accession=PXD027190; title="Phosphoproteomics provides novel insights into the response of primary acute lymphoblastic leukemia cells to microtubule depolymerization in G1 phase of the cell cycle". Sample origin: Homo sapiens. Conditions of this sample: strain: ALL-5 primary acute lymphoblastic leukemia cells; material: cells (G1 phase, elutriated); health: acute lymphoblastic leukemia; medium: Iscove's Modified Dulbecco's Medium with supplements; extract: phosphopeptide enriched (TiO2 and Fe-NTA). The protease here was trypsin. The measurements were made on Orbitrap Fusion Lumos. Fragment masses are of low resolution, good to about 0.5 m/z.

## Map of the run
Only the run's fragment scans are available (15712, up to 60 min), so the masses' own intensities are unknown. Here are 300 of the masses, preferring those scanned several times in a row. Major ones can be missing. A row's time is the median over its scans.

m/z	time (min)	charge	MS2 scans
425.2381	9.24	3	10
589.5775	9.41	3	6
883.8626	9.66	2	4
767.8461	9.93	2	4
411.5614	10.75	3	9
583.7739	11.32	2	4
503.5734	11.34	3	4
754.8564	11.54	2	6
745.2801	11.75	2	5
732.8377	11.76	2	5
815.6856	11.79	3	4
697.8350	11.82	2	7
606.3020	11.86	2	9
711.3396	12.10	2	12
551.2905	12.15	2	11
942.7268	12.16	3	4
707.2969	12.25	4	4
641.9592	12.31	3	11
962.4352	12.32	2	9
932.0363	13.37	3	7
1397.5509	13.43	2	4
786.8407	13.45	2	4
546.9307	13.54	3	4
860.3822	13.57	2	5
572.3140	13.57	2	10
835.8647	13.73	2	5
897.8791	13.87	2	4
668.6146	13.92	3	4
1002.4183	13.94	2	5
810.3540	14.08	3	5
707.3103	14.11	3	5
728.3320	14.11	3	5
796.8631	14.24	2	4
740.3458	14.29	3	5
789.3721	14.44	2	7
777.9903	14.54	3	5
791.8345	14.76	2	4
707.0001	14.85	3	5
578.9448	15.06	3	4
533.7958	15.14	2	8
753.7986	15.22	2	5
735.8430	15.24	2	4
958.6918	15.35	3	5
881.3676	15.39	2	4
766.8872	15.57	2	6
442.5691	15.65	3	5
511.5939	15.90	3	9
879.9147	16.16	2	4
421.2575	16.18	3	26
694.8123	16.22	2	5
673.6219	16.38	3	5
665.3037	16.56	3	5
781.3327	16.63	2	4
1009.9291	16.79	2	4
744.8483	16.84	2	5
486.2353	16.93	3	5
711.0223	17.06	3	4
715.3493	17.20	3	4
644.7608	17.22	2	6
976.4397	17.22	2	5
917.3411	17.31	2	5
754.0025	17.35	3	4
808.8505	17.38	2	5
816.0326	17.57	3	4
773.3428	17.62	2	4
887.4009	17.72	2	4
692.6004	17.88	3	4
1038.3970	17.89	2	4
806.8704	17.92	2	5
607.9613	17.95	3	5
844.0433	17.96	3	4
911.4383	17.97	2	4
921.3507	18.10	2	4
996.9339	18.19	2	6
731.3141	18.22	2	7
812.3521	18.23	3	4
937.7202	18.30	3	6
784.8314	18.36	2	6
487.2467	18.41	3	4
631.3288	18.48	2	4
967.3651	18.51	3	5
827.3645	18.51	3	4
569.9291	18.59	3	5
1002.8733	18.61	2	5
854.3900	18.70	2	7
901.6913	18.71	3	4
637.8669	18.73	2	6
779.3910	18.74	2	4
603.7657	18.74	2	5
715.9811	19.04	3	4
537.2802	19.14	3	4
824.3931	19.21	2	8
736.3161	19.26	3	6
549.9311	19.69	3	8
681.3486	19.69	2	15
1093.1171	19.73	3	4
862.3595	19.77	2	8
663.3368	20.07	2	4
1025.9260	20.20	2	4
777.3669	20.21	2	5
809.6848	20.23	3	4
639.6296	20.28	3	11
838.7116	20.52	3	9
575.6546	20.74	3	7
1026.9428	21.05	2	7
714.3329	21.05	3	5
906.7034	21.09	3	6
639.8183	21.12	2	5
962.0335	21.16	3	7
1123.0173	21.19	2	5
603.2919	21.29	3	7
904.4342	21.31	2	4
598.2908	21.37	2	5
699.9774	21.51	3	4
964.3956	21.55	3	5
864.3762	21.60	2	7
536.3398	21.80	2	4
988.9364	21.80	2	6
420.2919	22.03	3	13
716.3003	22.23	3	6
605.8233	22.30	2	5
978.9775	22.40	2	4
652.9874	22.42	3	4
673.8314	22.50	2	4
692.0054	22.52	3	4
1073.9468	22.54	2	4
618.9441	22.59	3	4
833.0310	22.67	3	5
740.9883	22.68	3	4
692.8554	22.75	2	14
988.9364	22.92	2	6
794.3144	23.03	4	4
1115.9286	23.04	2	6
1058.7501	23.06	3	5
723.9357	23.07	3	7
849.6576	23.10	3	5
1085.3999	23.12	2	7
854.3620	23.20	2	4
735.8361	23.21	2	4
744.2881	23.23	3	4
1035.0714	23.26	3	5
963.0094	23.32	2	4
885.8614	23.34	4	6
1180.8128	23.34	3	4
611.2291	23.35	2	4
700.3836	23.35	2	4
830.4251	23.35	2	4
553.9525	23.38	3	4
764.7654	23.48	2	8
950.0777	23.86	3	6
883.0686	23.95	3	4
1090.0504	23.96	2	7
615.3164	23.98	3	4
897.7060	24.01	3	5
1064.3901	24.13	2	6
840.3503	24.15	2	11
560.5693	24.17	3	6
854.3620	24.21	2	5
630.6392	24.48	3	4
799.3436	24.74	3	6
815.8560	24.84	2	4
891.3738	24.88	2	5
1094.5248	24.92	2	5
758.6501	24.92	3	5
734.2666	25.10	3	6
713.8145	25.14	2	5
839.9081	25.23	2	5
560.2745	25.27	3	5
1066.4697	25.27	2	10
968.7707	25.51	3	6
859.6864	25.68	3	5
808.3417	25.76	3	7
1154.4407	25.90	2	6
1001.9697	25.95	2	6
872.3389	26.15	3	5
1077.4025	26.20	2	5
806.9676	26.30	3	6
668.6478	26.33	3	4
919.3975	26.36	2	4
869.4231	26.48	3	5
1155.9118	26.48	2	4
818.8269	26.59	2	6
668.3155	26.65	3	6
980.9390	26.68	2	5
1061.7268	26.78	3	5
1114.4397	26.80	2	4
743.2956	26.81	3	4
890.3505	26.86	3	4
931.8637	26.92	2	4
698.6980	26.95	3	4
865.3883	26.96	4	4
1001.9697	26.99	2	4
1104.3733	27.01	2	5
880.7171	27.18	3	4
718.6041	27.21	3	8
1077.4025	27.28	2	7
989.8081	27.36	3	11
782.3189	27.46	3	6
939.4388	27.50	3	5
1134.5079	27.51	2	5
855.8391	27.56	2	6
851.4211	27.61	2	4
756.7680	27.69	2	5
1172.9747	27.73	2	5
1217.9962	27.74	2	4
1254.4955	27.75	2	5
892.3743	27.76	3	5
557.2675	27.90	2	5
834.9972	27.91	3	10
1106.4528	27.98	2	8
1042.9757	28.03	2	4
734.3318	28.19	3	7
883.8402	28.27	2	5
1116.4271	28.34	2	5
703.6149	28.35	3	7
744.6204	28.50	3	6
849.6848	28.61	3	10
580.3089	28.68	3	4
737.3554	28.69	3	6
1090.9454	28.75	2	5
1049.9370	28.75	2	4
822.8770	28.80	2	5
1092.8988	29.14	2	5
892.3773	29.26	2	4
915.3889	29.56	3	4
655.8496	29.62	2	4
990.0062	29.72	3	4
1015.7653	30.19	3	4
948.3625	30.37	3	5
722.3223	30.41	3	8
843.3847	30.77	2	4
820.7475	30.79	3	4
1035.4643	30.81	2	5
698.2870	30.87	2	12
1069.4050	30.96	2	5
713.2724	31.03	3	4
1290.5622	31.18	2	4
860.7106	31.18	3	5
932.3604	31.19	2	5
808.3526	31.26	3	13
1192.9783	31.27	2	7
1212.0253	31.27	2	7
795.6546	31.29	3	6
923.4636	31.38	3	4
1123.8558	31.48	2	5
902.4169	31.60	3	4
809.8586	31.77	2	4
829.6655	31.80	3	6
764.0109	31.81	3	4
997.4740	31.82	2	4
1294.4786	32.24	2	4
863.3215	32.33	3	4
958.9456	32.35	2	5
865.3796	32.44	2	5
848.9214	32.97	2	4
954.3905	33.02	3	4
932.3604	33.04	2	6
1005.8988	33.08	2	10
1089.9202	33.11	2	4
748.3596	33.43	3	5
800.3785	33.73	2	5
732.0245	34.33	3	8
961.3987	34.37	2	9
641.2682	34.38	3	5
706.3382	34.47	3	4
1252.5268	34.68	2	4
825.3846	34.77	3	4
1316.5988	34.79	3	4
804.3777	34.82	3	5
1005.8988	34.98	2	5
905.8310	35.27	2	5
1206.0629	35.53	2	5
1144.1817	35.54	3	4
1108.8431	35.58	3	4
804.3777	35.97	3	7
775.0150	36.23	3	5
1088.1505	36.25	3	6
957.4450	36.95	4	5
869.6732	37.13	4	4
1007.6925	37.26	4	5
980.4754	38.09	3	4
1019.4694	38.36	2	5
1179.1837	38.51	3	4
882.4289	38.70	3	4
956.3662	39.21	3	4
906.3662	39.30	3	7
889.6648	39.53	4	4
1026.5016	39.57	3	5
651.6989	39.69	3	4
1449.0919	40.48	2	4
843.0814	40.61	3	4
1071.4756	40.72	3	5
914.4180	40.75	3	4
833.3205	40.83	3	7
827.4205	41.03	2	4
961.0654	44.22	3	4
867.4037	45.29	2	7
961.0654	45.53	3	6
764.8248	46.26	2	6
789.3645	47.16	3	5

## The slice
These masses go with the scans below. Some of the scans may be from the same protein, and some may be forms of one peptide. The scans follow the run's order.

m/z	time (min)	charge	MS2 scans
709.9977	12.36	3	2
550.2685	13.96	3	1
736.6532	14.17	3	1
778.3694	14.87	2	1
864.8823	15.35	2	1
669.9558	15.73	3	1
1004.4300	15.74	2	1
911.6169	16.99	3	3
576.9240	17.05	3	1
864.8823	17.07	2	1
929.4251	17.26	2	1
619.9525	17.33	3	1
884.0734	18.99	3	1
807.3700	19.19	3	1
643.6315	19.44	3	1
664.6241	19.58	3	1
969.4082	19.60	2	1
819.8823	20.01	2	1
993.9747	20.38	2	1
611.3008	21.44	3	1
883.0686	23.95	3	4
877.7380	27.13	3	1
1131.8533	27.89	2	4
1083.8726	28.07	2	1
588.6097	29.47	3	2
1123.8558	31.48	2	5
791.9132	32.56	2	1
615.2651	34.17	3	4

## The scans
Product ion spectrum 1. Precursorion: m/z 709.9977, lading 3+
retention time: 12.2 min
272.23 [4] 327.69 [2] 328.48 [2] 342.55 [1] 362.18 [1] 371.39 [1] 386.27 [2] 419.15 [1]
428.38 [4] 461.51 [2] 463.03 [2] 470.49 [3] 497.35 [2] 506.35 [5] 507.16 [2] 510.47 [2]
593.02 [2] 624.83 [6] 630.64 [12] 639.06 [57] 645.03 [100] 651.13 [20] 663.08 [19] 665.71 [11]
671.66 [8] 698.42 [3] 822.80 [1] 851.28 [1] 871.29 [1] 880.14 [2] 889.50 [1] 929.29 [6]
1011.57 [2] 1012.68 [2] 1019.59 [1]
Possible sequences:
1. (tmt)-RPAEATSS(ph)PTS(ph)PERPR 60%
2. (tmt)-RPAEAT(ph)SSPTS(ph)PERPR 15%
3. (tmt)-RPAEATS(ph)SPTS(ph)PERPR 15%
Source protein: Multiple myeloma tumor-associated protein 2 (MMTAG2, Q9BU76)
Peak assignments for the first candidate: 272.23 [y2], 327.69 [y5^2], 461.51 [y8-H3PO4^2], 506.35 [b8-H3PO4^2], 510.47 [y8^2], 639.06 [y11-H3PO4^2], 880.14 [b14-H3PO4^2], 929.29 [b14^2], 1011.57 [b8-H3PO4]

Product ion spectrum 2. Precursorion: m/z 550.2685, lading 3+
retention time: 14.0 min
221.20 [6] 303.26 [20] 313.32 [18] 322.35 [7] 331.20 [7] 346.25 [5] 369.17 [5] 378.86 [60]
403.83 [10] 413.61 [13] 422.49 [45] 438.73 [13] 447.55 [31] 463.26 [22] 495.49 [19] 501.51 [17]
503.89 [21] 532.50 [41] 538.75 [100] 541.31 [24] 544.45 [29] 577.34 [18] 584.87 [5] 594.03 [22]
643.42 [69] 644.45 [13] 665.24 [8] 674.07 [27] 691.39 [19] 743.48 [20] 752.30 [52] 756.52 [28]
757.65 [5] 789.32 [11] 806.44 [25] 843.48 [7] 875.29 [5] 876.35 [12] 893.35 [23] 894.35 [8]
Possible sequences:
1. (tmt)-TPSQLSDNNC(cam)RQ 99%
Source protein: Vacuolar protein sorting-associated protein 26B (VPS26B, Q4G0F5)
Peak assignments: 303.26 [y2], 322.35 [b4^2], 331.20 [b1], 346.25 [y5^2], 378.86 [b5^2], 403.83 [y6^2], 422.49 [b6^2], 447.55 [y7^2], 463.26 [y3], 503.89 [y8^2], 544.45 [prec-H2O^3], 577.34 [y4], 584.87 [b9-H2O^2], 594.03 [b9^2], 643.42 [b4], 644.45 [b4 13C], 674.07 [b10^2], 691.39 [y5], 752.30 [b11^2], 756.52 [b5], 757.65 [b5 13C], 789.32 [y6-NH3], 806.44 [y6], 843.48 [b6], 876.35 [y7-NH3], 893.35 [y7], 894.35 [y7 13C]

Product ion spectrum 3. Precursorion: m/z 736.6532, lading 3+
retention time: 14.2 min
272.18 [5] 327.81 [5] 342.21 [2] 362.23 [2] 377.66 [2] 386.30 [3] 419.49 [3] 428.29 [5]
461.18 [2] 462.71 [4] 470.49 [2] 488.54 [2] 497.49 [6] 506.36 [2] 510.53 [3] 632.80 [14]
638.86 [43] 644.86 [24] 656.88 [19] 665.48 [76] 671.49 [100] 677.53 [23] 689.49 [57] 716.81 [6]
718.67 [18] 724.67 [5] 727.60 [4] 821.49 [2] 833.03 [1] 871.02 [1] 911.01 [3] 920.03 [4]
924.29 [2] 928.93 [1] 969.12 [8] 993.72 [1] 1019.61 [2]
Possible sequences:
1. (tmt)-RPAEAT(ph)SS(ph)PTS(ph)PERPR 45%
2. (tmt)-RPAEATS(ph)S(ph)PTS(ph)PERPR 30%
3. (tmt)-RPAEATSS(ph)PT(ph)S(ph)PERPR 5%
Source protein: Multiple myeloma tumor-associated protein 2 (MMTAG2, Q9BU76), if the peptide is right
Peak assignments for the first candidate: 272.18 [y2], 327.81 [y5^2], 386.30 [b1], 428.29 [y3], 462.71 [b7-H3PO4^2], 510.53 [y8^2], 665.48 [b4-H2O], 718.67 [y11-H2O^2], 920.03 [b14-H3PO4^2], 969.12 [b14^2], 1019.61 [y8]

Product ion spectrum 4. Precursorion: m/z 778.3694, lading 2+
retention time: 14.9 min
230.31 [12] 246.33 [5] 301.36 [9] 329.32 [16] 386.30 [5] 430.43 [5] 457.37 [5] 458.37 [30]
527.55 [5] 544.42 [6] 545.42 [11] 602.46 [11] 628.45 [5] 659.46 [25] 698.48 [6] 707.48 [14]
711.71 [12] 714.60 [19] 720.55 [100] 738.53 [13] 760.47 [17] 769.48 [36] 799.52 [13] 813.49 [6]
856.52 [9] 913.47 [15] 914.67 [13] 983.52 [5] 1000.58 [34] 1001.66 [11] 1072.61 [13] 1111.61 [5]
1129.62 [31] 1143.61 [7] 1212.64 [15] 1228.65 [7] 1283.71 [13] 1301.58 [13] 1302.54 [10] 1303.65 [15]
Possible sequences:
1. (tmt)-VESGGPGTSAAS(ph)AR 98%
Source protein: Multiple myeloma tumor-associated protein 2 (MMTAG2, Q9BU76)
Peak assignments: 246.33 [y2], 301.36 [a1], 329.32 [b1], 386.30 [y4-H3PO4], 430.43 [a2], 457.37 [y5-H3PO4], 458.37 [b2], 527.55 [b3-H2O], 544.42 [y6-H3PO4], 545.42 [b3], 602.46 [b4], 659.46 [b5], 738.53 [b6-H2O], 769.48 [prec-H2O^2], 799.52 [y9-H3PO4], 813.49 [b7], 856.52 [y10-H3PO4], 913.47 [y11-H3PO4], 983.52 [b9-H2O], 1000.58 [y12-H3PO4], 1072.61 [b10], 1129.62 [y13-H3PO4], 1143.61 [b11], 1212.64 [b12-H3PO4], 1283.71 [b13-H3PO4]

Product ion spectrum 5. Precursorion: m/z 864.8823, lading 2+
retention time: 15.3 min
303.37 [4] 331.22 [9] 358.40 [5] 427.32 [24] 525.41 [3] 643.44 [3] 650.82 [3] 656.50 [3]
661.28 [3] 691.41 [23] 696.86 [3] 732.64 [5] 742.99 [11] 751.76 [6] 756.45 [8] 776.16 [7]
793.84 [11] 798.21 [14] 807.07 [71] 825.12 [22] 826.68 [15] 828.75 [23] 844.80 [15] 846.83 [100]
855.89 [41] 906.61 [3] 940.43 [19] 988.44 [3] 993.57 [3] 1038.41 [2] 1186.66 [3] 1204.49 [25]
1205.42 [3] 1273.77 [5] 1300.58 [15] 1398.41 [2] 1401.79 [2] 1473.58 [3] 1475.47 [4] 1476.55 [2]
Relative to scan 2, this peptide measures about 79.97 Da heavier. The peaks in common include that scan's b1, b4, b5 and y5.
Possible sequences:
1. (tmt)-TPSQLS(ph)DNNC(cam)RQ 99%
Source protein: Vacuolar protein sorting-associated protein 26B (VPS26B, Q4G0F5)
Peak assignments: 331.22 [b1], 643.44 [b4], 650.82 [y11-H3PO4^2], 691.41 [y5], 742.99 [b11-H3PO4^2], 756.45 [b5], 855.89 [prec-H2O^2], 906.61 [b6-NH3], 940.43 [b7-H3PO4], 988.44 [y8-H3PO4], 1038.41 [b7], 1300.58 [y11-H3PO4]

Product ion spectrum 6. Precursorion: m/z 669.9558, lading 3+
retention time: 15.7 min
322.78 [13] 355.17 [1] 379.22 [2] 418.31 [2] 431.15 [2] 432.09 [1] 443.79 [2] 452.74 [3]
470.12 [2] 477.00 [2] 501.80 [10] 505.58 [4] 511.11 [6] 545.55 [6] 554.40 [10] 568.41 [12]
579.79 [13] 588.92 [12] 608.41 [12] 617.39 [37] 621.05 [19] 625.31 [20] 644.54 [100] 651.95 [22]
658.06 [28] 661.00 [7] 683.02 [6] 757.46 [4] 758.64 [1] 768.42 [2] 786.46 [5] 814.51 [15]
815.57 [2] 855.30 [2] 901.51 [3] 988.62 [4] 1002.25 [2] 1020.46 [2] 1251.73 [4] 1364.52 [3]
Possible sequences:
1. (tmt)-SNS(ph)TSSM(ox)SSGLPEQDR 60%
2. (tmt)-SNSTS(ph)SM(ox)SSGLPEQDR 15%
3. (tmt)-SNST(ph)SSM(ox)SSGLPEQDR 10%
4. (tmt)-S(ph)NSTSSM(ox)SSGLPEQDR 10%
Source protein: Tyrosine-protein kinase ABL2 (ABL2, P42684)
Peak assignments for the first candidate: 322.78 [y5^2], 418.31 [y3], 505.58 [b8-H3PO4^2], 545.55 [b8-H2O^2], 554.40 [b8^2], 568.41 [y10^2], 588.92 [b9-H2O^2], 617.39 [b10-H2O^2], 644.54 [y5], 757.46 [y6], 758.64 [y6 13C], 768.42 [b5-H2O], 786.46 [b5], 814.51 [y7], 815.57 [y7 13C], 901.51 [y8], 988.62 [y9], 1020.46 [b7], 1251.73 [b10], 1364.52 [b11]

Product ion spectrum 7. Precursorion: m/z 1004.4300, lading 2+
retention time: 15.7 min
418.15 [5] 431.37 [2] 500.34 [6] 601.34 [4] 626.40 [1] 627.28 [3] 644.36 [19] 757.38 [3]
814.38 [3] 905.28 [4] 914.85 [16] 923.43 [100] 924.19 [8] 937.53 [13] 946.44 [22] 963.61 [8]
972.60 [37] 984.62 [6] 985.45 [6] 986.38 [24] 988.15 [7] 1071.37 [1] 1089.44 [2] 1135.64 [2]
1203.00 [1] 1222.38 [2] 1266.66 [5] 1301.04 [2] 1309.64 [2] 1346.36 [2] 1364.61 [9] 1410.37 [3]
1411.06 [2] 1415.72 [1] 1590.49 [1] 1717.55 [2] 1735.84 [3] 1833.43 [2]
Possible sequences:
1. (tmt)-SNS(ph)TSSM(ox)SSGLPEQDR 80%
2. (tmt)-S(ph)NSTSSM(ox)SSGLPEQDR 15%
Source protein: Tyrosine-protein kinase ABL2 (ABL2, P42684)
Peak assignments for the first candidate: 418.15 [y3], 431.37 [b2], 500.34 [b3-H3PO4], 601.34 [b4-H3PO4], 627.28 [y5-NH3], 644.36 [y5], 757.38 [y6], 814.38 [y7], 1089.44 [b8-H2O], 1266.66 [b11-H3PO4], 1309.64 [y12], 1346.36 [b11-H2O], 1364.61 [b11], 1410.37 [y13], 1735.84 [b15-H3PO4]

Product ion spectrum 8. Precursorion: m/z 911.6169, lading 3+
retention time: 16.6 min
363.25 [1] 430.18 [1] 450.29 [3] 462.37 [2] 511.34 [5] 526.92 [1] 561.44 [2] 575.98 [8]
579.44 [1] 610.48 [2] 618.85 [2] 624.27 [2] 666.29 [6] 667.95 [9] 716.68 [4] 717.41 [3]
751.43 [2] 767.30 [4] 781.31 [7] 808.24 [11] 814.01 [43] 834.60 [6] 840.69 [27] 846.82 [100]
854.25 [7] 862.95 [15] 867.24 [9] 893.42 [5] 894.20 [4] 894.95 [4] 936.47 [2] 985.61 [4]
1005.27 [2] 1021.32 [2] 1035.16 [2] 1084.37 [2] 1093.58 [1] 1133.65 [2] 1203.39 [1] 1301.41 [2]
Possible sequences: unknown

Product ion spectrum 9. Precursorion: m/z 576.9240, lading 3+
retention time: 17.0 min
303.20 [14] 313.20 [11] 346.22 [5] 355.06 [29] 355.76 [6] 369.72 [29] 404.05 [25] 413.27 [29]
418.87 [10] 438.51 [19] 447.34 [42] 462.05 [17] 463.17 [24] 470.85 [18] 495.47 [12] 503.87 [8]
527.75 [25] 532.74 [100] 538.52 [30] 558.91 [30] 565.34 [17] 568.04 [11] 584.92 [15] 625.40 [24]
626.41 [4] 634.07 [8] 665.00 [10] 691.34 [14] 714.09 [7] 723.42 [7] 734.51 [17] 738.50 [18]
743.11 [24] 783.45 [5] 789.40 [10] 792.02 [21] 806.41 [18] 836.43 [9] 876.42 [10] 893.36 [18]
Compared with scan 2, this peptide measures about 79.97 Da heavier. Recurring here: scan 2's y2, y3, y5, y5^2, y6, y7, y7^2 and y8^2. Moved by the same mass, divided by the ion's charge: scan 2's b4 to 723.42, b5 to 836.43, b9^2 to 634.07, b10^2 to 714.09, b11^2 to 792.02.
Possible sequences:
1. (tmt)-T(ph)PSQLSDNNC(cam)RQ 75%
2. (tmt)-TPS(ph)QLSDNNC(cam)RQ 20%
Source protein: Vacuolar protein sorting-associated protein 26B (VPS26B, Q4G0F5)
Peak assignments for the first candidate: 303.20 [y2], 346.22 [y5^2], 413.27 [b6-H3PO4^2], 447.34 [y7^2], 463.17 [y3], 470.85 [b7-H3PO4^2], 503.87 [y8^2], 527.75 [b8-H3PO4^2], 558.91 [y9-H2O^2], 568.04 [y9^2 or b8-H2O^2], 584.92 [b9-H3PO4^2], 625.40 [b4-H3PO4], 626.41 [b4-H3PO4 13C], 634.07 [b9^2], 665.00 [b10-H3PO4^2], 691.34 [y5], 714.09 [b10^2], 723.42 [b4], 738.50 [b5-H3PO4], 743.11 [b11-H3PO4^2], 792.02 [b11^2], 806.41 [y6], 836.43 [b5], 893.36 [y7]

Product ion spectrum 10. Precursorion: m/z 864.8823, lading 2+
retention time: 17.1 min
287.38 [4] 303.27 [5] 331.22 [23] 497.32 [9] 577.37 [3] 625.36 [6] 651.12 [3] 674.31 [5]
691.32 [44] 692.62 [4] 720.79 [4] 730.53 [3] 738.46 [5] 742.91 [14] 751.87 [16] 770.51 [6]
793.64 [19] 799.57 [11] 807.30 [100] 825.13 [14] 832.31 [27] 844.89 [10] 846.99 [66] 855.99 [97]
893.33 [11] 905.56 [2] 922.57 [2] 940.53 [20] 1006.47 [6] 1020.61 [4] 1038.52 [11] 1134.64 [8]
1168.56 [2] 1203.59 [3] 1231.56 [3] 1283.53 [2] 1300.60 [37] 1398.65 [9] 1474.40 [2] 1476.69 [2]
Same precursor as scan 5, but 2 min later. A modification may sit on another residue here, which would move the fragments between the two sites. The peaks in common include scan 5's b1, b7 and y5.
Possible sequences:
1. (tmt)-TPS(ph)QLSDNNC(cam)RQ 99%
Source protein: Vacuolar protein sorting-associated protein 26B (VPS26B, Q4G0F5)
Peak assignments: 331.22 [b1], 497.32 [b3-H3PO4], 625.36 [b4-H3PO4], 674.31 [y5-NH3], 691.32 [y5], 738.46 [b5-H3PO4], 742.91 [b11-H3PO4^2], 855.99 [prec-H2O^2], 893.33 [y7], 905.56 [b6-H2O], 940.53 [b7-H3PO4], 1006.47 [y8], 1020.61 [b7-H2O], 1038.52 [b7], 1134.64 [y9 or b8-H2O], 1168.56 [b9-H3PO4], 1203.59 [y10-H3PO4], 1283.53 [y10-H2O], 1300.60 [y11-H3PO4], 1398.65 [y11]

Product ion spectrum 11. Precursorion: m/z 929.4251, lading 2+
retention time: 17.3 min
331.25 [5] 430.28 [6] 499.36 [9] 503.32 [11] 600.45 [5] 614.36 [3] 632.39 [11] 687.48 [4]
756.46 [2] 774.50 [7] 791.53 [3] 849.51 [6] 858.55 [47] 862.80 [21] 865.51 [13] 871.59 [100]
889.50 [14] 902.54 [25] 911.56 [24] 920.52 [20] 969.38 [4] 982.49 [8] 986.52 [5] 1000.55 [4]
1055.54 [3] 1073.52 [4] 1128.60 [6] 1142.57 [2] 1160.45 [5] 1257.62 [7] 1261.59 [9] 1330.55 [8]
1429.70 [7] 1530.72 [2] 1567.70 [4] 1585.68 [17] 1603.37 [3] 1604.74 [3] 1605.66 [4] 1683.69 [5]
Possible sequences:
1. (tmt)-TVS(ph)TSSQPEENVDR 95%
Source protein: Tyrosine-protein kinase ABL2 (ABL2, P42684)
Peak assignments: 331.25 [b1], 430.28 [b2], 499.36 [b3-H3PO4], 503.32 [y4], 600.45 [b4-H3PO4], 614.36 [y5-H2O], 632.39 [y5], 687.48 [b5-H3PO4], 774.50 [b6-H3PO4], 858.55 [y7], 902.54 [b7-H3PO4], 920.52 [prec-H2O^2], 969.38 [y8-NH3], 982.49 [b7-H2O], 986.52 [y8], 1000.55 [b7], 1055.54 [y9-H2O], 1073.52 [y9], 1128.60 [b9-H3PO4], 1142.57 [y10-H2O], 1160.45 [y10], 1257.62 [b10-H3PO4], 1261.59 [y11], 1330.55 [y12-H3PO4], 1429.70 [y13-H3PO4], 1585.68 [b13-H3PO4], 1683.69 [b13]

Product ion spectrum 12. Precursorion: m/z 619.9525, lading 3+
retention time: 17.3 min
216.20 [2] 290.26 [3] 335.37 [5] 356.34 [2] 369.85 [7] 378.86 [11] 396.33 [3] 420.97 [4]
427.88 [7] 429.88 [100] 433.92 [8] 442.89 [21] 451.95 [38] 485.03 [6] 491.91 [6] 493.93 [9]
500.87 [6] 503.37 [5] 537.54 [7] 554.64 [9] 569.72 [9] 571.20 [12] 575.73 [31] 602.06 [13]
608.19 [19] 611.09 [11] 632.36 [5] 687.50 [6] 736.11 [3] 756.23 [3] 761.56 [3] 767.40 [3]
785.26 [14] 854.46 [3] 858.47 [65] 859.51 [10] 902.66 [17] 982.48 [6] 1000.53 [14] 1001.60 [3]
Same neutral mass as scan 11, in a different charge state and at about the same time. A modification may sit on another residue here, which would move the fragments between the two sites. Shared peaks include scan 11's b7, y4, y5 and y7.
Possible sequences:
1. (tmt)-T(ph)VSTSSQPEENVDR 60%
2. (tmt)-TVS(ph)TSSQPEENVDR 30%
Source protein: Tyrosine-protein kinase ABL2 (ABL2, P42684)
Peak assignments for the first candidate: 290.26 [y2], 429.88 [y7^2], 451.95 [b7-H3PO4^2], 491.91 [b7-H2O^2], 493.93 [y8^2], 503.37 [y4], 537.54 [y9^2], 632.36 [y5], 687.50 [b5-H3PO4], 736.11 [b12-H3PO4^2], 761.56 [y6], 767.40 [b5-H2O], 785.26 [b5 or b12^2], 854.46 [b6-H2O], 858.47 [y7], 859.51 [y7 13C], 902.66 [b7-H3PO4], 982.48 [b7-H2O], 1000.53 [b7], 1001.60 [b7 13C]

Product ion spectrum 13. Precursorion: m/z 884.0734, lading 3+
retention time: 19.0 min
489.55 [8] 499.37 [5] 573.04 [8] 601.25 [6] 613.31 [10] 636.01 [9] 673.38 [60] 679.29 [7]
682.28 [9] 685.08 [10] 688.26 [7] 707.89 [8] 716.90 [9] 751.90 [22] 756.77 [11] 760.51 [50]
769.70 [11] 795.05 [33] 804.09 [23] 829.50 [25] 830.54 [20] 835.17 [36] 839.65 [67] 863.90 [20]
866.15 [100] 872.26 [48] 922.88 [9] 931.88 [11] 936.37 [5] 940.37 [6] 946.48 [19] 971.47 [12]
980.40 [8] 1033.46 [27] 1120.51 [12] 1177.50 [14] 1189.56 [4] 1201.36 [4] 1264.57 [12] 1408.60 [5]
Possible sequences:
1. (tmt)-RLNSSSGSGS(ph)GSSGSSVSSPSWAGR 30%
2. (tmt)-RLNSSSGS(ph)GSGSSGSSVSSPSWAGR 20%
3. (tmt)-RLNSS(ph)SGSGSGSSGSSVSSPSWAGR 15%
4. (tmt)-RLNSSS(ph)GSGSGSSGSSVSSPSWAGR 15%
Source protein: Inositol-trisphosphate 3-kinase B (ITPKB, P27987), if the peptide is right
Peak assignments for the first candidate: 499.37 [b2], 573.04 [b10-H3PO4^2], 601.25 [b11-H3PO4^2], 613.31 [b3], 673.38 [y6], 685.08 [b12-H2O^2], 688.26 [b13-H3PO4^2], 716.90 [b14-H3PO4^2], 756.77 [b14-H2O^2], 760.51 [b15-H3PO4^2 or y7], 804.09 [b16-H3PO4^2], 940.37 [b19-H3PO4^2], 946.48 [y9], 980.40 [b19-H2O^2], 1033.46 [y10], 1120.51 [y11], 1177.50 [y12], 1189.56 [b24-H3PO4^2], 1264.57 [y13], 1408.60 [y15]

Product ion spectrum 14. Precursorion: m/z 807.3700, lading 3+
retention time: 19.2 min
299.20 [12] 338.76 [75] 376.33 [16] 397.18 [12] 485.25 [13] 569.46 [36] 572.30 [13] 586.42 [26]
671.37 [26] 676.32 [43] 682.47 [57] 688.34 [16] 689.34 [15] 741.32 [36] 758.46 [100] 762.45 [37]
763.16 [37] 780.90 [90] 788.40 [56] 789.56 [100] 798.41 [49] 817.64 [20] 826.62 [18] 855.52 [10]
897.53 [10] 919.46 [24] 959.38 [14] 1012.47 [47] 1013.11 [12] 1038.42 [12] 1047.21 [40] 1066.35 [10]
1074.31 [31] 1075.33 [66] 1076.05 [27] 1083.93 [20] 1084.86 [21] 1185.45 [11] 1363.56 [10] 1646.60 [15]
Possible sequences:
1. (tmt)-S(ph)WGEQC(cam)PETSGTDSGRK(tmt) 99%
Source protein: Inositol-trisphosphate 3-kinase B (ITPKB, P27987)
Peak assignments: 338.76 [y4^2], 376.33 [y1], 397.18 [b1], 485.25 [b2-H3PO4], 569.46 [y9^2], 572.30 [y3-NH3], 671.37 [b4-H3PO4], 676.32 [y4], 682.47 [y11^2], 762.45 [y12^2], 817.64 [y13-H2O^2], 826.62 [y13^2], 897.53 [b5], 919.46 [y15^2], 959.38 [b6-H3PO4], 1012.47 [y16^2], 1185.45 [b8-H3PO4], 1363.56 [y11], 1646.60 [b13-H3PO4]

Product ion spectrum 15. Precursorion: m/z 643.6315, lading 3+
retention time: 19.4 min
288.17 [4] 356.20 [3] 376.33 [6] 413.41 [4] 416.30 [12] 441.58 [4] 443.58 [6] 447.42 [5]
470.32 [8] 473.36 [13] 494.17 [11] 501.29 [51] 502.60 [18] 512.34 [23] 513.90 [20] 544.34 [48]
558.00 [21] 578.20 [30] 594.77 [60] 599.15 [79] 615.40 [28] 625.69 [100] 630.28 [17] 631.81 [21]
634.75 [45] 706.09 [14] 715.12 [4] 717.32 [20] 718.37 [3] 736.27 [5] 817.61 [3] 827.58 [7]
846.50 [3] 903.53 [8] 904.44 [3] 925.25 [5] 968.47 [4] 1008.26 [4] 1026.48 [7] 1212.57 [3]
Possible sequences:
1. (tmt)-VDNSS(ph)LTGESEPQTR 50%
2. (tmt)-VDNS(ph)SLTGESEPQTR 45%
Source protein: Sodium/potassium-transporting ATPase subunit alpha-1 (ATP1A1, P05023) (or a close relative)
Peak assignments for the first candidate: 416.30 [a2], 494.17 [y9-NH3^2 or y9-H2O^2], 501.29 [y4], 502.60 [y9^2], 513.90 [b7^2], 558.00 [b9-H3PO4^2], 630.28 [y5], 706.09 [b11-H2O^2], 717.32 [y6], 718.37 [y6 13C], 846.50 [y7], 903.53 [y8], 904.44 [y8 13C], 1026.48 [b7], 1212.57 [b9]

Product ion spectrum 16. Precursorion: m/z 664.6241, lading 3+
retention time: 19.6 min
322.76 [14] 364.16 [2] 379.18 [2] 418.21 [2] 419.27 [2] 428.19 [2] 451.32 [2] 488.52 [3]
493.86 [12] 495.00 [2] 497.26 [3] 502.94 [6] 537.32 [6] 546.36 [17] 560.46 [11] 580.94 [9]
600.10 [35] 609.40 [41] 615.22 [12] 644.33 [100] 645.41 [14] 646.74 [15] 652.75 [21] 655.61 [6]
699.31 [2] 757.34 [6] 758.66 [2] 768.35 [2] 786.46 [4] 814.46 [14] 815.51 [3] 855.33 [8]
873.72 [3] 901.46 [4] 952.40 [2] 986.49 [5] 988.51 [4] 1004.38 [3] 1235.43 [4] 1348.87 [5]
Possible sequences:
1. (tmt)-SNS(ph)TSSMSSGLPEQDR 50%
2. (tmt)-S(ph)NSTSSMSSGLPEQDR 40%
3. (tmt)-SNST(ph)SSMSSGLPEQDR 5%
Source protein: Tyrosine-protein kinase ABL2 (ABL2, P42684)
Peak assignments for the first candidate: 322.76 [y5^2], 418.21 [y3], 497.26 [b8-H3PO4^2], 537.32 [b8-H2O^2], 546.36 [b8^2], 560.46 [y10^2], 580.94 [b9-H2O^2], 609.40 [b10-H2O^2], 644.33 [y5], 645.41 [y5 13C], 699.31 [b4], 757.34 [y6], 786.46 [b5], 814.46 [y7], 815.51 [y7 13C], 855.33 [b6-H2O], 901.46 [y8], 986.49 [b7-H2O], 988.51 [y9], 1004.38 [b7], 1235.43 [b10]

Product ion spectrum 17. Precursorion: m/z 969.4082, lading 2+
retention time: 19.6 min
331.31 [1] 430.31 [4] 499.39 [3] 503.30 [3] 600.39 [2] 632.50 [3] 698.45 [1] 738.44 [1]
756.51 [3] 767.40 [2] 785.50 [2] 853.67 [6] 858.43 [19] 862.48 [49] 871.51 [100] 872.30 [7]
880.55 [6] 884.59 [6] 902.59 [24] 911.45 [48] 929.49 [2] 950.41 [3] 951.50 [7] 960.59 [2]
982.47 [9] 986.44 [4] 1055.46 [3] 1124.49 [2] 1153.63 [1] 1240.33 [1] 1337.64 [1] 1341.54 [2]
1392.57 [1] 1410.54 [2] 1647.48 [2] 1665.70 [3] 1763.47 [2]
Compared with scan 11, this peptide measures about 79.97 Da heavier. Shared peaks include scan 11's b1, b2, y4, y5, y7 and y8. Moved by the same mass: that scan's y11 to 1341.54.
Possible sequences:
1. (tmt)-TVS(ph)TSS(ph)QPEENVDR 90%
2. (tmt)-TVS(ph)TS(ph)SQPEENVDR 5%
Source protein: Tyrosine-protein kinase ABL2 (ABL2, P42684)
Peak assignments for the first candidate: 331.31 [b1], 430.31 [b2], 499.39 [b3-H3PO4], 503.30 [y4], 600.39 [b4-H3PO4], 632.50 [y5], 698.45 [b4], 767.40 [b5-H2O], 858.43 [y7], 982.47 [b7-H3PO4], 986.44 [y8], 1055.46 [y9-H3PO4], 1337.64 [b10-H3PO4], 1341.54 [y11], 1410.54 [y12-H3PO4], 1665.70 [b13-H3PO4]

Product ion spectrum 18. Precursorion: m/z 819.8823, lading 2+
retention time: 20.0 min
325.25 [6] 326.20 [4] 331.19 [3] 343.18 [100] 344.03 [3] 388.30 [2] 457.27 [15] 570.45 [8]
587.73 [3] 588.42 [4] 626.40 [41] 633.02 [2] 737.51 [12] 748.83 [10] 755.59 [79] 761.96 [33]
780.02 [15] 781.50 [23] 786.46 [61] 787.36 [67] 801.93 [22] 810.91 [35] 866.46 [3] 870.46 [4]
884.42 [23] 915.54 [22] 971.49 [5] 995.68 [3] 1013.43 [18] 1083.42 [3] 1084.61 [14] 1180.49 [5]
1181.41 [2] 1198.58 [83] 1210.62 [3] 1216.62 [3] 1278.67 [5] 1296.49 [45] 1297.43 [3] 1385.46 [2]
Possible sequences:
1. (tmt)-TGS(ph)LTDEPADPAR 98%
Source protein: Codanin-1 (CDAN1, Q8IWY9)
Peak assignments: 325.25 [y3-H2O], 331.19 [b1], 343.18 [y3], 388.30 [b2], 457.27 [b3-H3PO4], 570.45 [b4-H3PO4], 626.40 [y6], 737.51 [y7-H2O], 755.59 [y7], 786.46 [b6-H3PO4], 810.91 [prec-H2O^2], 866.46 [b6-H2O], 870.46 [y8], 884.42 [b6], 915.54 [b7-H3PO4], 971.49 [y9], 1013.43 [b7], 1084.61 [y10], 1198.58 [b10-H3PO4], 1210.62 [y12-H3PO4], 1278.67 [b10-H2O], 1296.49 [b10], 1297.43 [b10 13C]

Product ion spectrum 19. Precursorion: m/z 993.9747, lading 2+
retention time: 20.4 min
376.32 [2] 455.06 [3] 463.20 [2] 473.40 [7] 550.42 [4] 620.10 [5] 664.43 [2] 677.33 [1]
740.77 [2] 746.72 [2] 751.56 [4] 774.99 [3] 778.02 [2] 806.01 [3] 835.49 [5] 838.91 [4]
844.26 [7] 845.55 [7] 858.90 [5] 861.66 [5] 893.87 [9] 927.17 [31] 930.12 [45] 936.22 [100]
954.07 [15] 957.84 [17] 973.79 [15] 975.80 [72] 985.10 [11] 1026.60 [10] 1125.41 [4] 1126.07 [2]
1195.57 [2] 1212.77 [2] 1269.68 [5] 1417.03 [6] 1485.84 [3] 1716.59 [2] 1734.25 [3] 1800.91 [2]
Possible sequences:
1. (tmt)-SSS(ph)FGSVSTSSNSSK(tmt) 45%
2. (tmt)-S(ph)SSFGSVSTSSNSSK(tmt) 30%
3. (tmt)-SS(ph)SFGSVSTSSNSSK(tmt) 25%
Source protein: Sorting nexin-16 (SNX16, P57768)
Peak assignments for the first candidate: 463.20 [y2], 473.40 [b3-H3PO4], 550.42 [y3], 664.43 [y4], 677.33 [b5-H3PO4], 751.56 [y5], 844.26 [b6-H2O], 985.10 [prec-H2O^2], 1026.60 [y8], 1269.68 [y11], 1417.03 [y12], 1485.84 [y13-H3PO4]

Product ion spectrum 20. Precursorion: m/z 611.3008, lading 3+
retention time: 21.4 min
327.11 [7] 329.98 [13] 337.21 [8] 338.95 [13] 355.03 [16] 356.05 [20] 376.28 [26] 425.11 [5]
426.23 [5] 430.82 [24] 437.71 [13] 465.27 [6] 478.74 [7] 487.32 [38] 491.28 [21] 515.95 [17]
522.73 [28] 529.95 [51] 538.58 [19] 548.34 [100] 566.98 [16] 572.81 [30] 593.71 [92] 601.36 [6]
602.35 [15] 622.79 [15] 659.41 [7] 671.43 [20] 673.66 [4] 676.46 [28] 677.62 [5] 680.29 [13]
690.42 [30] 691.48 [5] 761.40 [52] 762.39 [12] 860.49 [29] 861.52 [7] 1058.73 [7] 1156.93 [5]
Possible sequences:
1. (tmt)-YEPAAVS(ph)EQGDK(tmt) 99%
Source protein: Sodium/potassium-transporting ATPase subunit alpha-1 (ATP1A1, P05023)
Peak assignments: 338.95 [y4^2], 376.28 [y1], 430.82 [b6^2], 437.71 [y6-H3PO4^2], 465.27 [b7-H3PO4^2], 491.28 [y2], 522.73 [y8-H3PO4^2], 529.95 [b8-H3PO4^2], 548.34 [y3], 593.71 [b9-H3PO4^2], 601.36 [b3-H2O], 602.35 [b3-NH3], 622.79 [b10-H3PO4^2], 659.41 [y4-NH3], 671.43 [b10^2 or y11-H3PO4^2], 676.46 [y4], 677.62 [y4 13C], 680.29 [b11-H3PO4^2], 690.42 [b4], 691.48 [b4 13C], 761.40 [b5], 762.39 [b5 13C], 860.49 [b6], 861.52 [b6 13C]

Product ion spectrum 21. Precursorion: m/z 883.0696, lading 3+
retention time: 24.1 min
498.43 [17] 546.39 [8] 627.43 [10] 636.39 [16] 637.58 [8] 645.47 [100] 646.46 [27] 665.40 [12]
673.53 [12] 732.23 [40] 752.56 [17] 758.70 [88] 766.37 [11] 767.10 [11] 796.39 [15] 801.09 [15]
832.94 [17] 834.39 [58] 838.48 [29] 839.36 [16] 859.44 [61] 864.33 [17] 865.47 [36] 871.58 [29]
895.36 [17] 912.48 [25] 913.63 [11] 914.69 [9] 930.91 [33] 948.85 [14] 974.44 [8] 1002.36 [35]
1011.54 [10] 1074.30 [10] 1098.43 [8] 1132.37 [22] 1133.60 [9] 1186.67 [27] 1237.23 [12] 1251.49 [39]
Possible sequences:
1. (tmt)-QTSVPDQM(ox)DNTSSVC(cam)SS(ph)PLIR 85%
2. (tmt)-QTSVPDQM(ox)DNTSSVC(cam)S(ph)SPLIR 5%
Source protein: Sorting nexin-16 (SNX16, P57768)
Peak assignments for the first candidate: 498.43 [y4], 546.39 [b3], 627.43 [b4-H2O], 645.47 [b4], 646.46 [b4 13C], 665.40 [y5], 732.23 [b11^2], 752.56 [y6], 758.70 [y13^2], 859.44 [b14-H2O^2], 912.48 [y7], 1002.36 [y17^2], 1011.54 [y8], 1237.23 [b20^2]

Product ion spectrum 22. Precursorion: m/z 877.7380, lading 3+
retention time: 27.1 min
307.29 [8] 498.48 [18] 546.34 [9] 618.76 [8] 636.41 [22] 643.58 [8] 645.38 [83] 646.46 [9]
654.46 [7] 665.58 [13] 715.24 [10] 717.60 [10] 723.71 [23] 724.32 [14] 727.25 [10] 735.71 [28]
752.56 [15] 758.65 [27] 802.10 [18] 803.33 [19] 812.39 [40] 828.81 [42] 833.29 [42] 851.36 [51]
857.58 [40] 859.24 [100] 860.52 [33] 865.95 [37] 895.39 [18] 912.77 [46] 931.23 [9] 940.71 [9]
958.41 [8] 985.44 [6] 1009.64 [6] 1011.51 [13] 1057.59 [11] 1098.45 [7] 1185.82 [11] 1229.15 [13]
Relative to scan 21, the neutral mass is about 15.99 Da lighter. Recurring here: that scan's b3, b4, y4, y5, y6, y7 and y8. Moved by the same mass, divided by the ion's charge: that scan's b11^2 to 724.32, b20^2 to 1229.15.
Possible sequences:
1. (tmt)-QTSVPDQMDNTSSVC(cam)SS(ph)PLIR 90%
2. (tmt)-QTSVPDQMDNTSSVC(cam)S(ph)SPLIR 5%
Source protein: Sorting nexin-16 (SNX16, P57768)
Peak assignments for the first candidate: 498.48 [y4], 546.34 [b3], 645.38 [b4], 646.46 [b4 13C], 654.46 [y6-H3PO4], 665.58 [y5], 715.24 [b11-H2O^2], 724.32 [b11^2], 752.56 [y6], 758.65 [y13^2 or b12-H2O^2], 802.10 [b13-H2O^2], 857.58 [b6], 860.52 [b14^2], 895.39 [y7-NH3], 912.77 [y7], 940.71 [b15^2], 1011.51 [y8], 1098.45 [y9], 1185.82 [y10], 1229.15 [b20^2]

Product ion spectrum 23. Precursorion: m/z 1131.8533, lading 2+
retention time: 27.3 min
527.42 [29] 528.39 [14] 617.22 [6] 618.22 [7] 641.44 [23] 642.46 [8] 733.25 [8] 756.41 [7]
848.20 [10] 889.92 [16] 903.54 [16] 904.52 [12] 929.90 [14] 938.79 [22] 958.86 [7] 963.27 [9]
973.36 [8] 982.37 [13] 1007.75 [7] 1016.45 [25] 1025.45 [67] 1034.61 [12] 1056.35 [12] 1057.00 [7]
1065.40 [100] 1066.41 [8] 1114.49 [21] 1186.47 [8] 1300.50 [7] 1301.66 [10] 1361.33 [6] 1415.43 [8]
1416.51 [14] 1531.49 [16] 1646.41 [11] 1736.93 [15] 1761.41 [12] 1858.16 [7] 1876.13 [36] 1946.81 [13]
Possible sequences:
1. (tmt)-SPLNDM(ox)S(ph)DDDDDDDS(ph)SD 50%
2. (tmt)-SPLNDM(ox)S(ph)DDDDDDDSS(ph)D 50%
Source protein: Pleckstrin homology domain-containing family F member 2 (PLEKHF2, Q9H8W4)
Peak assignments for the first candidate: 527.42 [b3], 528.39 [b3 13C], 618.22 [y5], 641.44 [b4], 642.46 [b4 13C], 733.25 [y6], 756.41 [b5], 848.20 [y7], 903.54 [b6], 963.27 [y8], 1300.50 [b9]

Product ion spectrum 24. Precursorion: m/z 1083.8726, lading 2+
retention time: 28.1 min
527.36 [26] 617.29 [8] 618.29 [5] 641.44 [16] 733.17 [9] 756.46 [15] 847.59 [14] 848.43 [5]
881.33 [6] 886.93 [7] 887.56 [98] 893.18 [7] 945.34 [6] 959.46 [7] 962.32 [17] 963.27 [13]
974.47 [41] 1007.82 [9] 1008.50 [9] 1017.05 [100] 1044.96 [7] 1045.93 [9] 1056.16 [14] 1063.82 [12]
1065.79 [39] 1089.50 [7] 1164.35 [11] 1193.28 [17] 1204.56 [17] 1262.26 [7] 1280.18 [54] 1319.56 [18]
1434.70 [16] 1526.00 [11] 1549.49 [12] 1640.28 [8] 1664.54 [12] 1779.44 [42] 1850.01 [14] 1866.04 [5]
Possible sequences:
1. (tmt)-SPLNDMSDDDDDDDSS(ph)D 70%
2. (tmt)-SPLNDMSDDDDDDDS(ph)SD 30%
Source protein: Pleckstrin homology domain-containing family F member 2 (PLEKHF2, Q9H8W4)
Peak assignments for the first candidate: 527.36 [b3], 641.44 [b4], 733.17 [y6], 756.46 [b5], 887.56 [b6], 945.34 [y8-H2O], 963.27 [y8], 974.47 [b7], 1089.50 [b8], 1193.28 [y10], 1204.56 [b9], 1262.26 [y11-H2O], 1280.18 [y11], 1319.56 [b10], 1434.70 [b11], 1549.49 [b12], 1640.28 [y14], 1664.54 [b13]

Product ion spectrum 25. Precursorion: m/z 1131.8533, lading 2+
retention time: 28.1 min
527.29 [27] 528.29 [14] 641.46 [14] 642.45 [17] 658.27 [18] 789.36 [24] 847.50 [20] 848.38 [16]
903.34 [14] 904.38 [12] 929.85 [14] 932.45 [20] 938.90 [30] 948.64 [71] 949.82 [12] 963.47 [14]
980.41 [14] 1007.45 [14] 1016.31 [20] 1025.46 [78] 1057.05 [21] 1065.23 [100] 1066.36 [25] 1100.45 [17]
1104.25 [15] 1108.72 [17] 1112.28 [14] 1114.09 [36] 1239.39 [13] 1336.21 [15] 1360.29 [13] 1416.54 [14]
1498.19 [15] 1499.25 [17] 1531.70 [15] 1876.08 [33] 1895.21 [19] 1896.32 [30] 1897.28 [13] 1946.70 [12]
Possible sequences:
1. (tmt)-SPLNDM(ox)S(ph)DDDDDDDSS(ph)D 40%
2. (tmt)-SPLNDM(ox)S(ph)DDDDDDDS(ph)SD 35%
3. (tmt)-SPLNDM(ox)SDDDDDDDS(ph)S(ph)D 10%
Source protein: Pleckstrin homology domain-containing family F member 2 (PLEKHF2, Q9H8W4)
Peak assignments for the first candidate: 527.29 [b3], 641.46 [b4], 903.34 [b6], 963.47 [y8], 980.41 [y9-H3PO4], 1360.29 [y11], 1876.08 [b14], 1946.70 [y16]

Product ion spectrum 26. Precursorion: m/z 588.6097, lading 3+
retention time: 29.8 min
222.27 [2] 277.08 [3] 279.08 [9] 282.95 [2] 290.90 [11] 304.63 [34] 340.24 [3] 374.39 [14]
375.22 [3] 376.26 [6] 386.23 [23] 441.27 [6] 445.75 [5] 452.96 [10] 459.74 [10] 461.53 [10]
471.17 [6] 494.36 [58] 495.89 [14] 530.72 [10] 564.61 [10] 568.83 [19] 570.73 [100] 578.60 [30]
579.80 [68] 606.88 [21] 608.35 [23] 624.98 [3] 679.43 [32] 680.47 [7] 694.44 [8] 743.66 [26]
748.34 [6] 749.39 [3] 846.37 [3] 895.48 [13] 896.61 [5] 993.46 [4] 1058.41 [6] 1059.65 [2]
Possible sequences:
1. (tmt)-GSPHYFS(ph)PFRPY 99%
Source protein: Serine/arginine-rich splicing factor 9 (SRSF9, Q13242)
Peak assignments: 279.08 [y2], 304.63 [b4^2], 340.24 [y5^2], 374.39 [b2], 375.22 [b2 13C], 386.23 [b5^2], 459.74 [b6^2], 471.17 [b3], 494.36 [b7-H3PO4^2], 495.89 [b11-H3PO4^3 or b10^3], 578.60 [y8^2], 608.35 [b4], 679.43 [y5], 680.47 [y5 13C], 694.44 [b10-H3PO4^2], 743.66 [b10^2], 748.34 [y6-H3PO4], 749.39 [y6-H3PO4 13C], 846.37 [y6], 895.48 [y7-H3PO4], 896.61 [y7-H3PO4 13C], 993.46 [y7], 1058.41 [y8-H3PO4]

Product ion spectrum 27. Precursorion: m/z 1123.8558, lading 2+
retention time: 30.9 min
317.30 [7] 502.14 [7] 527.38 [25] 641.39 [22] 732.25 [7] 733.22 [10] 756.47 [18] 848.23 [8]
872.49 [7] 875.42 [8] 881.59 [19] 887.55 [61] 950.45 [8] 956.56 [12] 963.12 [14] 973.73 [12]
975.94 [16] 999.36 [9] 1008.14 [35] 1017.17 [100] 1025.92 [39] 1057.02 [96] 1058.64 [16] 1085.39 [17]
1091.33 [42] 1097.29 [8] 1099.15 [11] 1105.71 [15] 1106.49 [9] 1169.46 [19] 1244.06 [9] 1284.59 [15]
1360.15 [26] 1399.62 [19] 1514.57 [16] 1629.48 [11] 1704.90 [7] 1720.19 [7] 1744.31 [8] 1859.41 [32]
Possible sequences:
1. (tmt)-SPLNDMS(ph)DDDDDDDSS(ph)D 80%
2. (tmt)-SPLNDMS(ph)DDDDDDDS(ph)SD 20%
Source protein: Pleckstrin homology domain-containing family F member 2 (PLEKHF2, Q9H8W4)
Peak assignments for the first candidate: 317.30 [b1], 527.38 [b3], 641.39 [b4], 733.22 [y6], 756.47 [b5], 848.23 [y7], 887.55 [b6], 956.56 [b7-H3PO4], 963.12 [y8], 1169.46 [b8], 1284.59 [b9], 1360.15 [y11], 1399.62 [b10], 1514.57 [b11], 1629.48 [b12], 1720.19 [y14], 1859.41 [b14]

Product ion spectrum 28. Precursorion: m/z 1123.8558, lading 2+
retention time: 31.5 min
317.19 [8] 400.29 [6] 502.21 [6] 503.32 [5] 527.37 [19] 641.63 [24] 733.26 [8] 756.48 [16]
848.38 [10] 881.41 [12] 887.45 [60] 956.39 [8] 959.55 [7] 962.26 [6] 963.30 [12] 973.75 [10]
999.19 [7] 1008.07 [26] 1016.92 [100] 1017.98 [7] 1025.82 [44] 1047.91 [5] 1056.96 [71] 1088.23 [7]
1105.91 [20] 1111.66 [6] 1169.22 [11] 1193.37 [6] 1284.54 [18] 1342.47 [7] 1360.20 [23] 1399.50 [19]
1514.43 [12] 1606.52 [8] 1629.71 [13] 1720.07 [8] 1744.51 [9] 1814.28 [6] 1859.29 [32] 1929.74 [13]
Possible sequences:
1. (tmt)-SPLNDMS(ph)DDDDDDDSS(ph)D 80%
2. (tmt)-SPLNDMS(ph)DDDDDDDS(ph)SD 20%
Source protein: Pleckstrin homology domain-containing family F member 2 (PLEKHF2, Q9H8W4)
Peak assignments for the first candidate: 317.19 [b1], 527.37 [b3], 641.63 [b4], 733.26 [y6], 756.48 [b5], 848.38 [y7], 887.45 [b6], 956.39 [b7-H3PO4], 963.30 [y8], 1169.22 [b8], 1193.37 [y10], 1284.54 [b9], 1342.47 [y11-H2O], 1360.20 [y11], 1399.50 [b10], 1514.43 [b11], 1606.52 [y13], 1629.71 [b12], 1744.51 [b13], 1929.74 [b15-NH3]

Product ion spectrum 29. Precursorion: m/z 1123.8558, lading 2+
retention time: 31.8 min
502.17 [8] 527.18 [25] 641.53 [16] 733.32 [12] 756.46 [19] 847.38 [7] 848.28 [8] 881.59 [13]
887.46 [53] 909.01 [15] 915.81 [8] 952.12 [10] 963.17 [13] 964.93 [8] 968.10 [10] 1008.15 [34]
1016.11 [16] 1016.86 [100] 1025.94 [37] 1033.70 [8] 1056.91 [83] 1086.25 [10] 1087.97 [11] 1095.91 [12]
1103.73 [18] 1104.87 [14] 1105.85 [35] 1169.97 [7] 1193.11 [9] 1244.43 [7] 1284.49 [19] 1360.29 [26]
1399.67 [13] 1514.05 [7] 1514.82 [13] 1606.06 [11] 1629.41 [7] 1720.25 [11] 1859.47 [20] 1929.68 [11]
Possible sequences:
1. (tmt)-SPLNDMS(ph)DDDDDDDS(ph)SD 70%
2. (tmt)-SPLNDMS(ph)DDDDDDDSS(ph)D 30%
Source protein: Pleckstrin homology domain-containing family F member 2 (PLEKHF2, Q9H8W4)
Peak assignments for the first candidate: 527.18 [b3], 641.53 [b4], 733.32 [y6], 756.46 [b5], 848.28 [y7], 887.46 [b6], 963.17 [y8], 1193.11 [y10], 1284.49 [b9], 1360.29 [y11], 1399.67 [b10], 1514.82 [b11], 1606.06 [y13], 1629.41 [b12], 1720.25 [y14], 1859.47 [b14]

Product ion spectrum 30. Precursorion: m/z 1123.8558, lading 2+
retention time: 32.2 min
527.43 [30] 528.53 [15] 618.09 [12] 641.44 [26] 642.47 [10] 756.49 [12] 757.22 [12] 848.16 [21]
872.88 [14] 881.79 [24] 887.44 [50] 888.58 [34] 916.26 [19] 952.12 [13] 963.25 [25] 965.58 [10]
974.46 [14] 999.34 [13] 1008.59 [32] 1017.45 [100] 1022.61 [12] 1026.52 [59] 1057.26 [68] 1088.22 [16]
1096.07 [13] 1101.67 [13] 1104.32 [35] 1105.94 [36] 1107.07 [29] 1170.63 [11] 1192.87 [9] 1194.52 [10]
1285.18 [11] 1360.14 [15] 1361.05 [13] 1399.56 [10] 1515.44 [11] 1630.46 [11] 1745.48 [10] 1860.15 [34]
Possible sequences:
1. (tmt)-SPLNDMS(ph)DDDDDDDSS(ph)D 45%
2. (tmt)-SPLNDMS(ph)DDDDDDDS(ph)SD 45%
Source protein: Pleckstrin homology domain-containing family F member 2 (PLEKHF2, Q9H8W4)
Peak assignments for the first candidate: 527.43 [b3], 618.09 [y5], 641.44 [b4], 642.47 [b4 13C], 756.49 [b5], 848.16 [y7], 887.44 [b6], 888.58 [b6 13C], 963.25 [y8], 1026.52 [a7], 1360.14 [y11], 1361.05 [y11 13C], 1399.56 [b10]

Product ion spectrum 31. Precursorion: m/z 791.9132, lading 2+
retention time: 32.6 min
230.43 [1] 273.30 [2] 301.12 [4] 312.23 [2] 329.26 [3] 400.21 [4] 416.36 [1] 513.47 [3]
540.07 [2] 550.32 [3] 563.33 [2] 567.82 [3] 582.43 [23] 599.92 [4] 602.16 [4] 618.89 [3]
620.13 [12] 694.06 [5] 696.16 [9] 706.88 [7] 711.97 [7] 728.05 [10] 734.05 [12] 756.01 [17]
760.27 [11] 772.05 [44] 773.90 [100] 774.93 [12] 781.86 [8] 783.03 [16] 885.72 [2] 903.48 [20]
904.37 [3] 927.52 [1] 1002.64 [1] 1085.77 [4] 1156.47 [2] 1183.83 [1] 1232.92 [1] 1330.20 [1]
Possible sequences:
1. (tmt)-AVLS(ph)PGSVFSPGR 98%
Source protein: Inositol-trisphosphate 3-kinase B (ITPKB, P27987)
Peak assignments: 273.30 [a1], 301.12 [b1], 329.26 [y3], 400.21 [b2], 513.47 [b3], 563.33 [y5], 582.43 [b4-H3PO4], 760.27 [b5-NH3], 783.03 [prec-H2O^2], 903.48 [y9], 904.37 [y9 13C], 1085.77 [y11-H3PO4], 1156.47 [b10-H3PO4]

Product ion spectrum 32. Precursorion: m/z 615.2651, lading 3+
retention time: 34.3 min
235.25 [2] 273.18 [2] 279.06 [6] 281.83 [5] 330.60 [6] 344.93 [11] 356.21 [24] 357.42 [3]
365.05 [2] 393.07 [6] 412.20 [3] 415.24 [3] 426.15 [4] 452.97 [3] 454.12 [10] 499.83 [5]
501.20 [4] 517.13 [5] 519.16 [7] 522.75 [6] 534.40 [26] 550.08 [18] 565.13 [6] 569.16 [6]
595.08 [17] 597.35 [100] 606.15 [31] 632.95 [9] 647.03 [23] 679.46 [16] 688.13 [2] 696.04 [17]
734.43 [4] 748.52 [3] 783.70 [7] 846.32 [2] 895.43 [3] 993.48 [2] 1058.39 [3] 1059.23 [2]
Relative to scan 26, the neutral mass is about 79.97 Da heavier. Shared peaks include scan 26's y2, y5, y6 and y7. Moved by the same mass, divided by the ion's charge: scan 26's b2 to 454.12, b4 to 688.13, b4^2 to 344.93, b6^2 to 499.83.
Possible sequences:
1. (tmt)-GS(ph)PHYFS(ph)PFRPY 99%
Source protein: Serine/arginine-rich splicing factor 9 (SRSF9, Q13242)
Peak assignments: 279.06 [y2], 344.93 [b4^2], 356.21 [b2-H3PO4], 454.12 [b2], 499.83 [b6^2], 534.40 [b7-H3PO4^2], 565.13 [y4-NH3], 647.03 [y10-H3PO4^2 or y9^2], 679.46 [y5], 688.13 [b4], 696.04 [y10^2], 734.43 [b10-H3PO4^2], 846.32 [y6], 895.43 [y7-H3PO4], 993.48 [y7], 1058.39 [y8-H3PO4], 1059.23 [y8-H3PO4 13C]

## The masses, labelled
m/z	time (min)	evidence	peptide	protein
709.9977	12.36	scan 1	(tmt)-RPAEATSS(ph)PTS(ph)PERPR (site uncertain)	MMTAG2
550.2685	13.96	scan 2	(tmt)-TPSQLSDNNC(cam)RQ	VPS26B
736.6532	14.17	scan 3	(tmt)-RPAEAT(ph)SS(ph)PTS(ph)PERPR (only a guess)	MMTAG2, if the peptide is right
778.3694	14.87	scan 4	(tmt)-VESGGPGTSAAS(ph)AR	MMTAG2
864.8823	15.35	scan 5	(tmt)-TPSQLS(ph)DNNC(cam)RQ	VPS26B
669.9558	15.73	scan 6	(tmt)-SNS(ph)TSSM(ox)SSGLPEQDR (site uncertain)	ABL2
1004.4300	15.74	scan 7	(tmt)-SNS(ph)TSSM(ox)SSGLPEQDR (site uncertain)	ABL2
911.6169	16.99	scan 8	not assigned	-
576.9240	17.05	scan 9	(tmt)-T(ph)PSQLSDNNC(cam)RQ (site uncertain)	VPS26B
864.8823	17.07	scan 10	(tmt)-TPS(ph)QLSDNNC(cam)RQ	VPS26B
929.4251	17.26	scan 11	(tmt)-TVS(ph)TSSQPEENVDR	ABL2
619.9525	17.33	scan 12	(tmt)-T(ph)VSTSSQPEENVDR (site uncertain)	ABL2
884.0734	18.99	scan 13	(tmt)-RLNSSSGSGS(ph)GSSGSSVSSPSWAGR (only a guess)	ITPKB, if the peptide is right
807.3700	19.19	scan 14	(tmt)-S(ph)WGEQC(cam)PETSGTDSGRK(tmt)	ITPKB
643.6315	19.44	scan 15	(tmt)-VDNSS(ph)LTGESEPQTR (site uncertain)	ATP1A1 (or a close relative)
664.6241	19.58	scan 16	(tmt)-SNS(ph)TSSMSSGLPEQDR (site uncertain)	ABL2
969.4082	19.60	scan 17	(tmt)-TVS(ph)TSS(ph)QPEENVDR (site uncertain)	ABL2
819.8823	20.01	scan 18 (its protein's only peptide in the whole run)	(tmt)-TGS(ph)LTDEPADPAR	CDAN1 (rests on one peptide)
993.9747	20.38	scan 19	(tmt)-SSS(ph)FGSVSTSSNSSK(tmt) (site uncertain)	SNX16
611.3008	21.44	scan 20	(tmt)-YEPAAVS(ph)EQGDK(tmt)	ATP1A1
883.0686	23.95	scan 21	(tmt)-QTSVPDQM(ox)DNTSSVC(cam)SS(ph)PLIR (site uncertain)	SNX16
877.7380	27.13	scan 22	(tmt)-QTSVPDQMDNTSSVC(cam)SS(ph)PLIR (site uncertain)	SNX16
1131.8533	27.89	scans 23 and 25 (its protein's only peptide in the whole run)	(tmt)-SPLNDM(ox)S(ph)DDDDDDDS(ph)SD (site uncertain)	PLEKHF2 (rests on one peptide)
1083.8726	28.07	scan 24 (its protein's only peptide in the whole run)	(tmt)-SPLNDMSDDDDDDDSS(ph)D (site uncertain)	PLEKHF2 (rests on one peptide)
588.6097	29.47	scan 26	(tmt)-GSPHYFS(ph)PFRPY	SRSF9
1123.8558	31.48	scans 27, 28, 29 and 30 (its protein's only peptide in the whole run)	(tmt)-SPLNDMS(ph)DDDDDDDSS(ph)D (site uncertain)	PLEKHF2 (rests on one peptide)
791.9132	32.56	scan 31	(tmt)-AVLS(ph)PGSVFSPGR	ITPKB
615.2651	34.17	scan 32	(tmt)-GS(ph)PHYFS(ph)PFRPY	SRSF9

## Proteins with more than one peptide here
- Scans 1 and 4: 2 peptides of Multiple myeloma tumor-associated protein 2 (MMTAG2, Q9BU76). These scans cover residues 153-166 and 210-225 of its 263 residues. Scan 3 may belong here too.
- Scans 6, 7, 11, 12, 16 and 17: 2 peptides of Tyrosine-protein kinase ABL2 (ABL2, P42684). These scans cover residues 781-796 and 815-828 of its 1182 residues.
- Scans 14 and 31: 2 peptides of Inositol-trisphosphate 3-kinase B (ITPKB, P27987). These scans cover residues 40-52 and 204-220 of its 946 residues. Scan 13 may belong here too.
- Scans 15 and 20: 2 peptides of Sodium/potassium-transporting ATPase subunit alpha-1 (ATP1A1, P05023). These scans cover residues 10-21 and 213-227 of its 1023 residues. 1 of the peptides could also come from a close relative.
- Scans 19, 21 and 22: 2 peptides of Sorting nexin-16 (SNX16, P57768). These scans cover residues 27-41 and 54-74 of its 344 residues.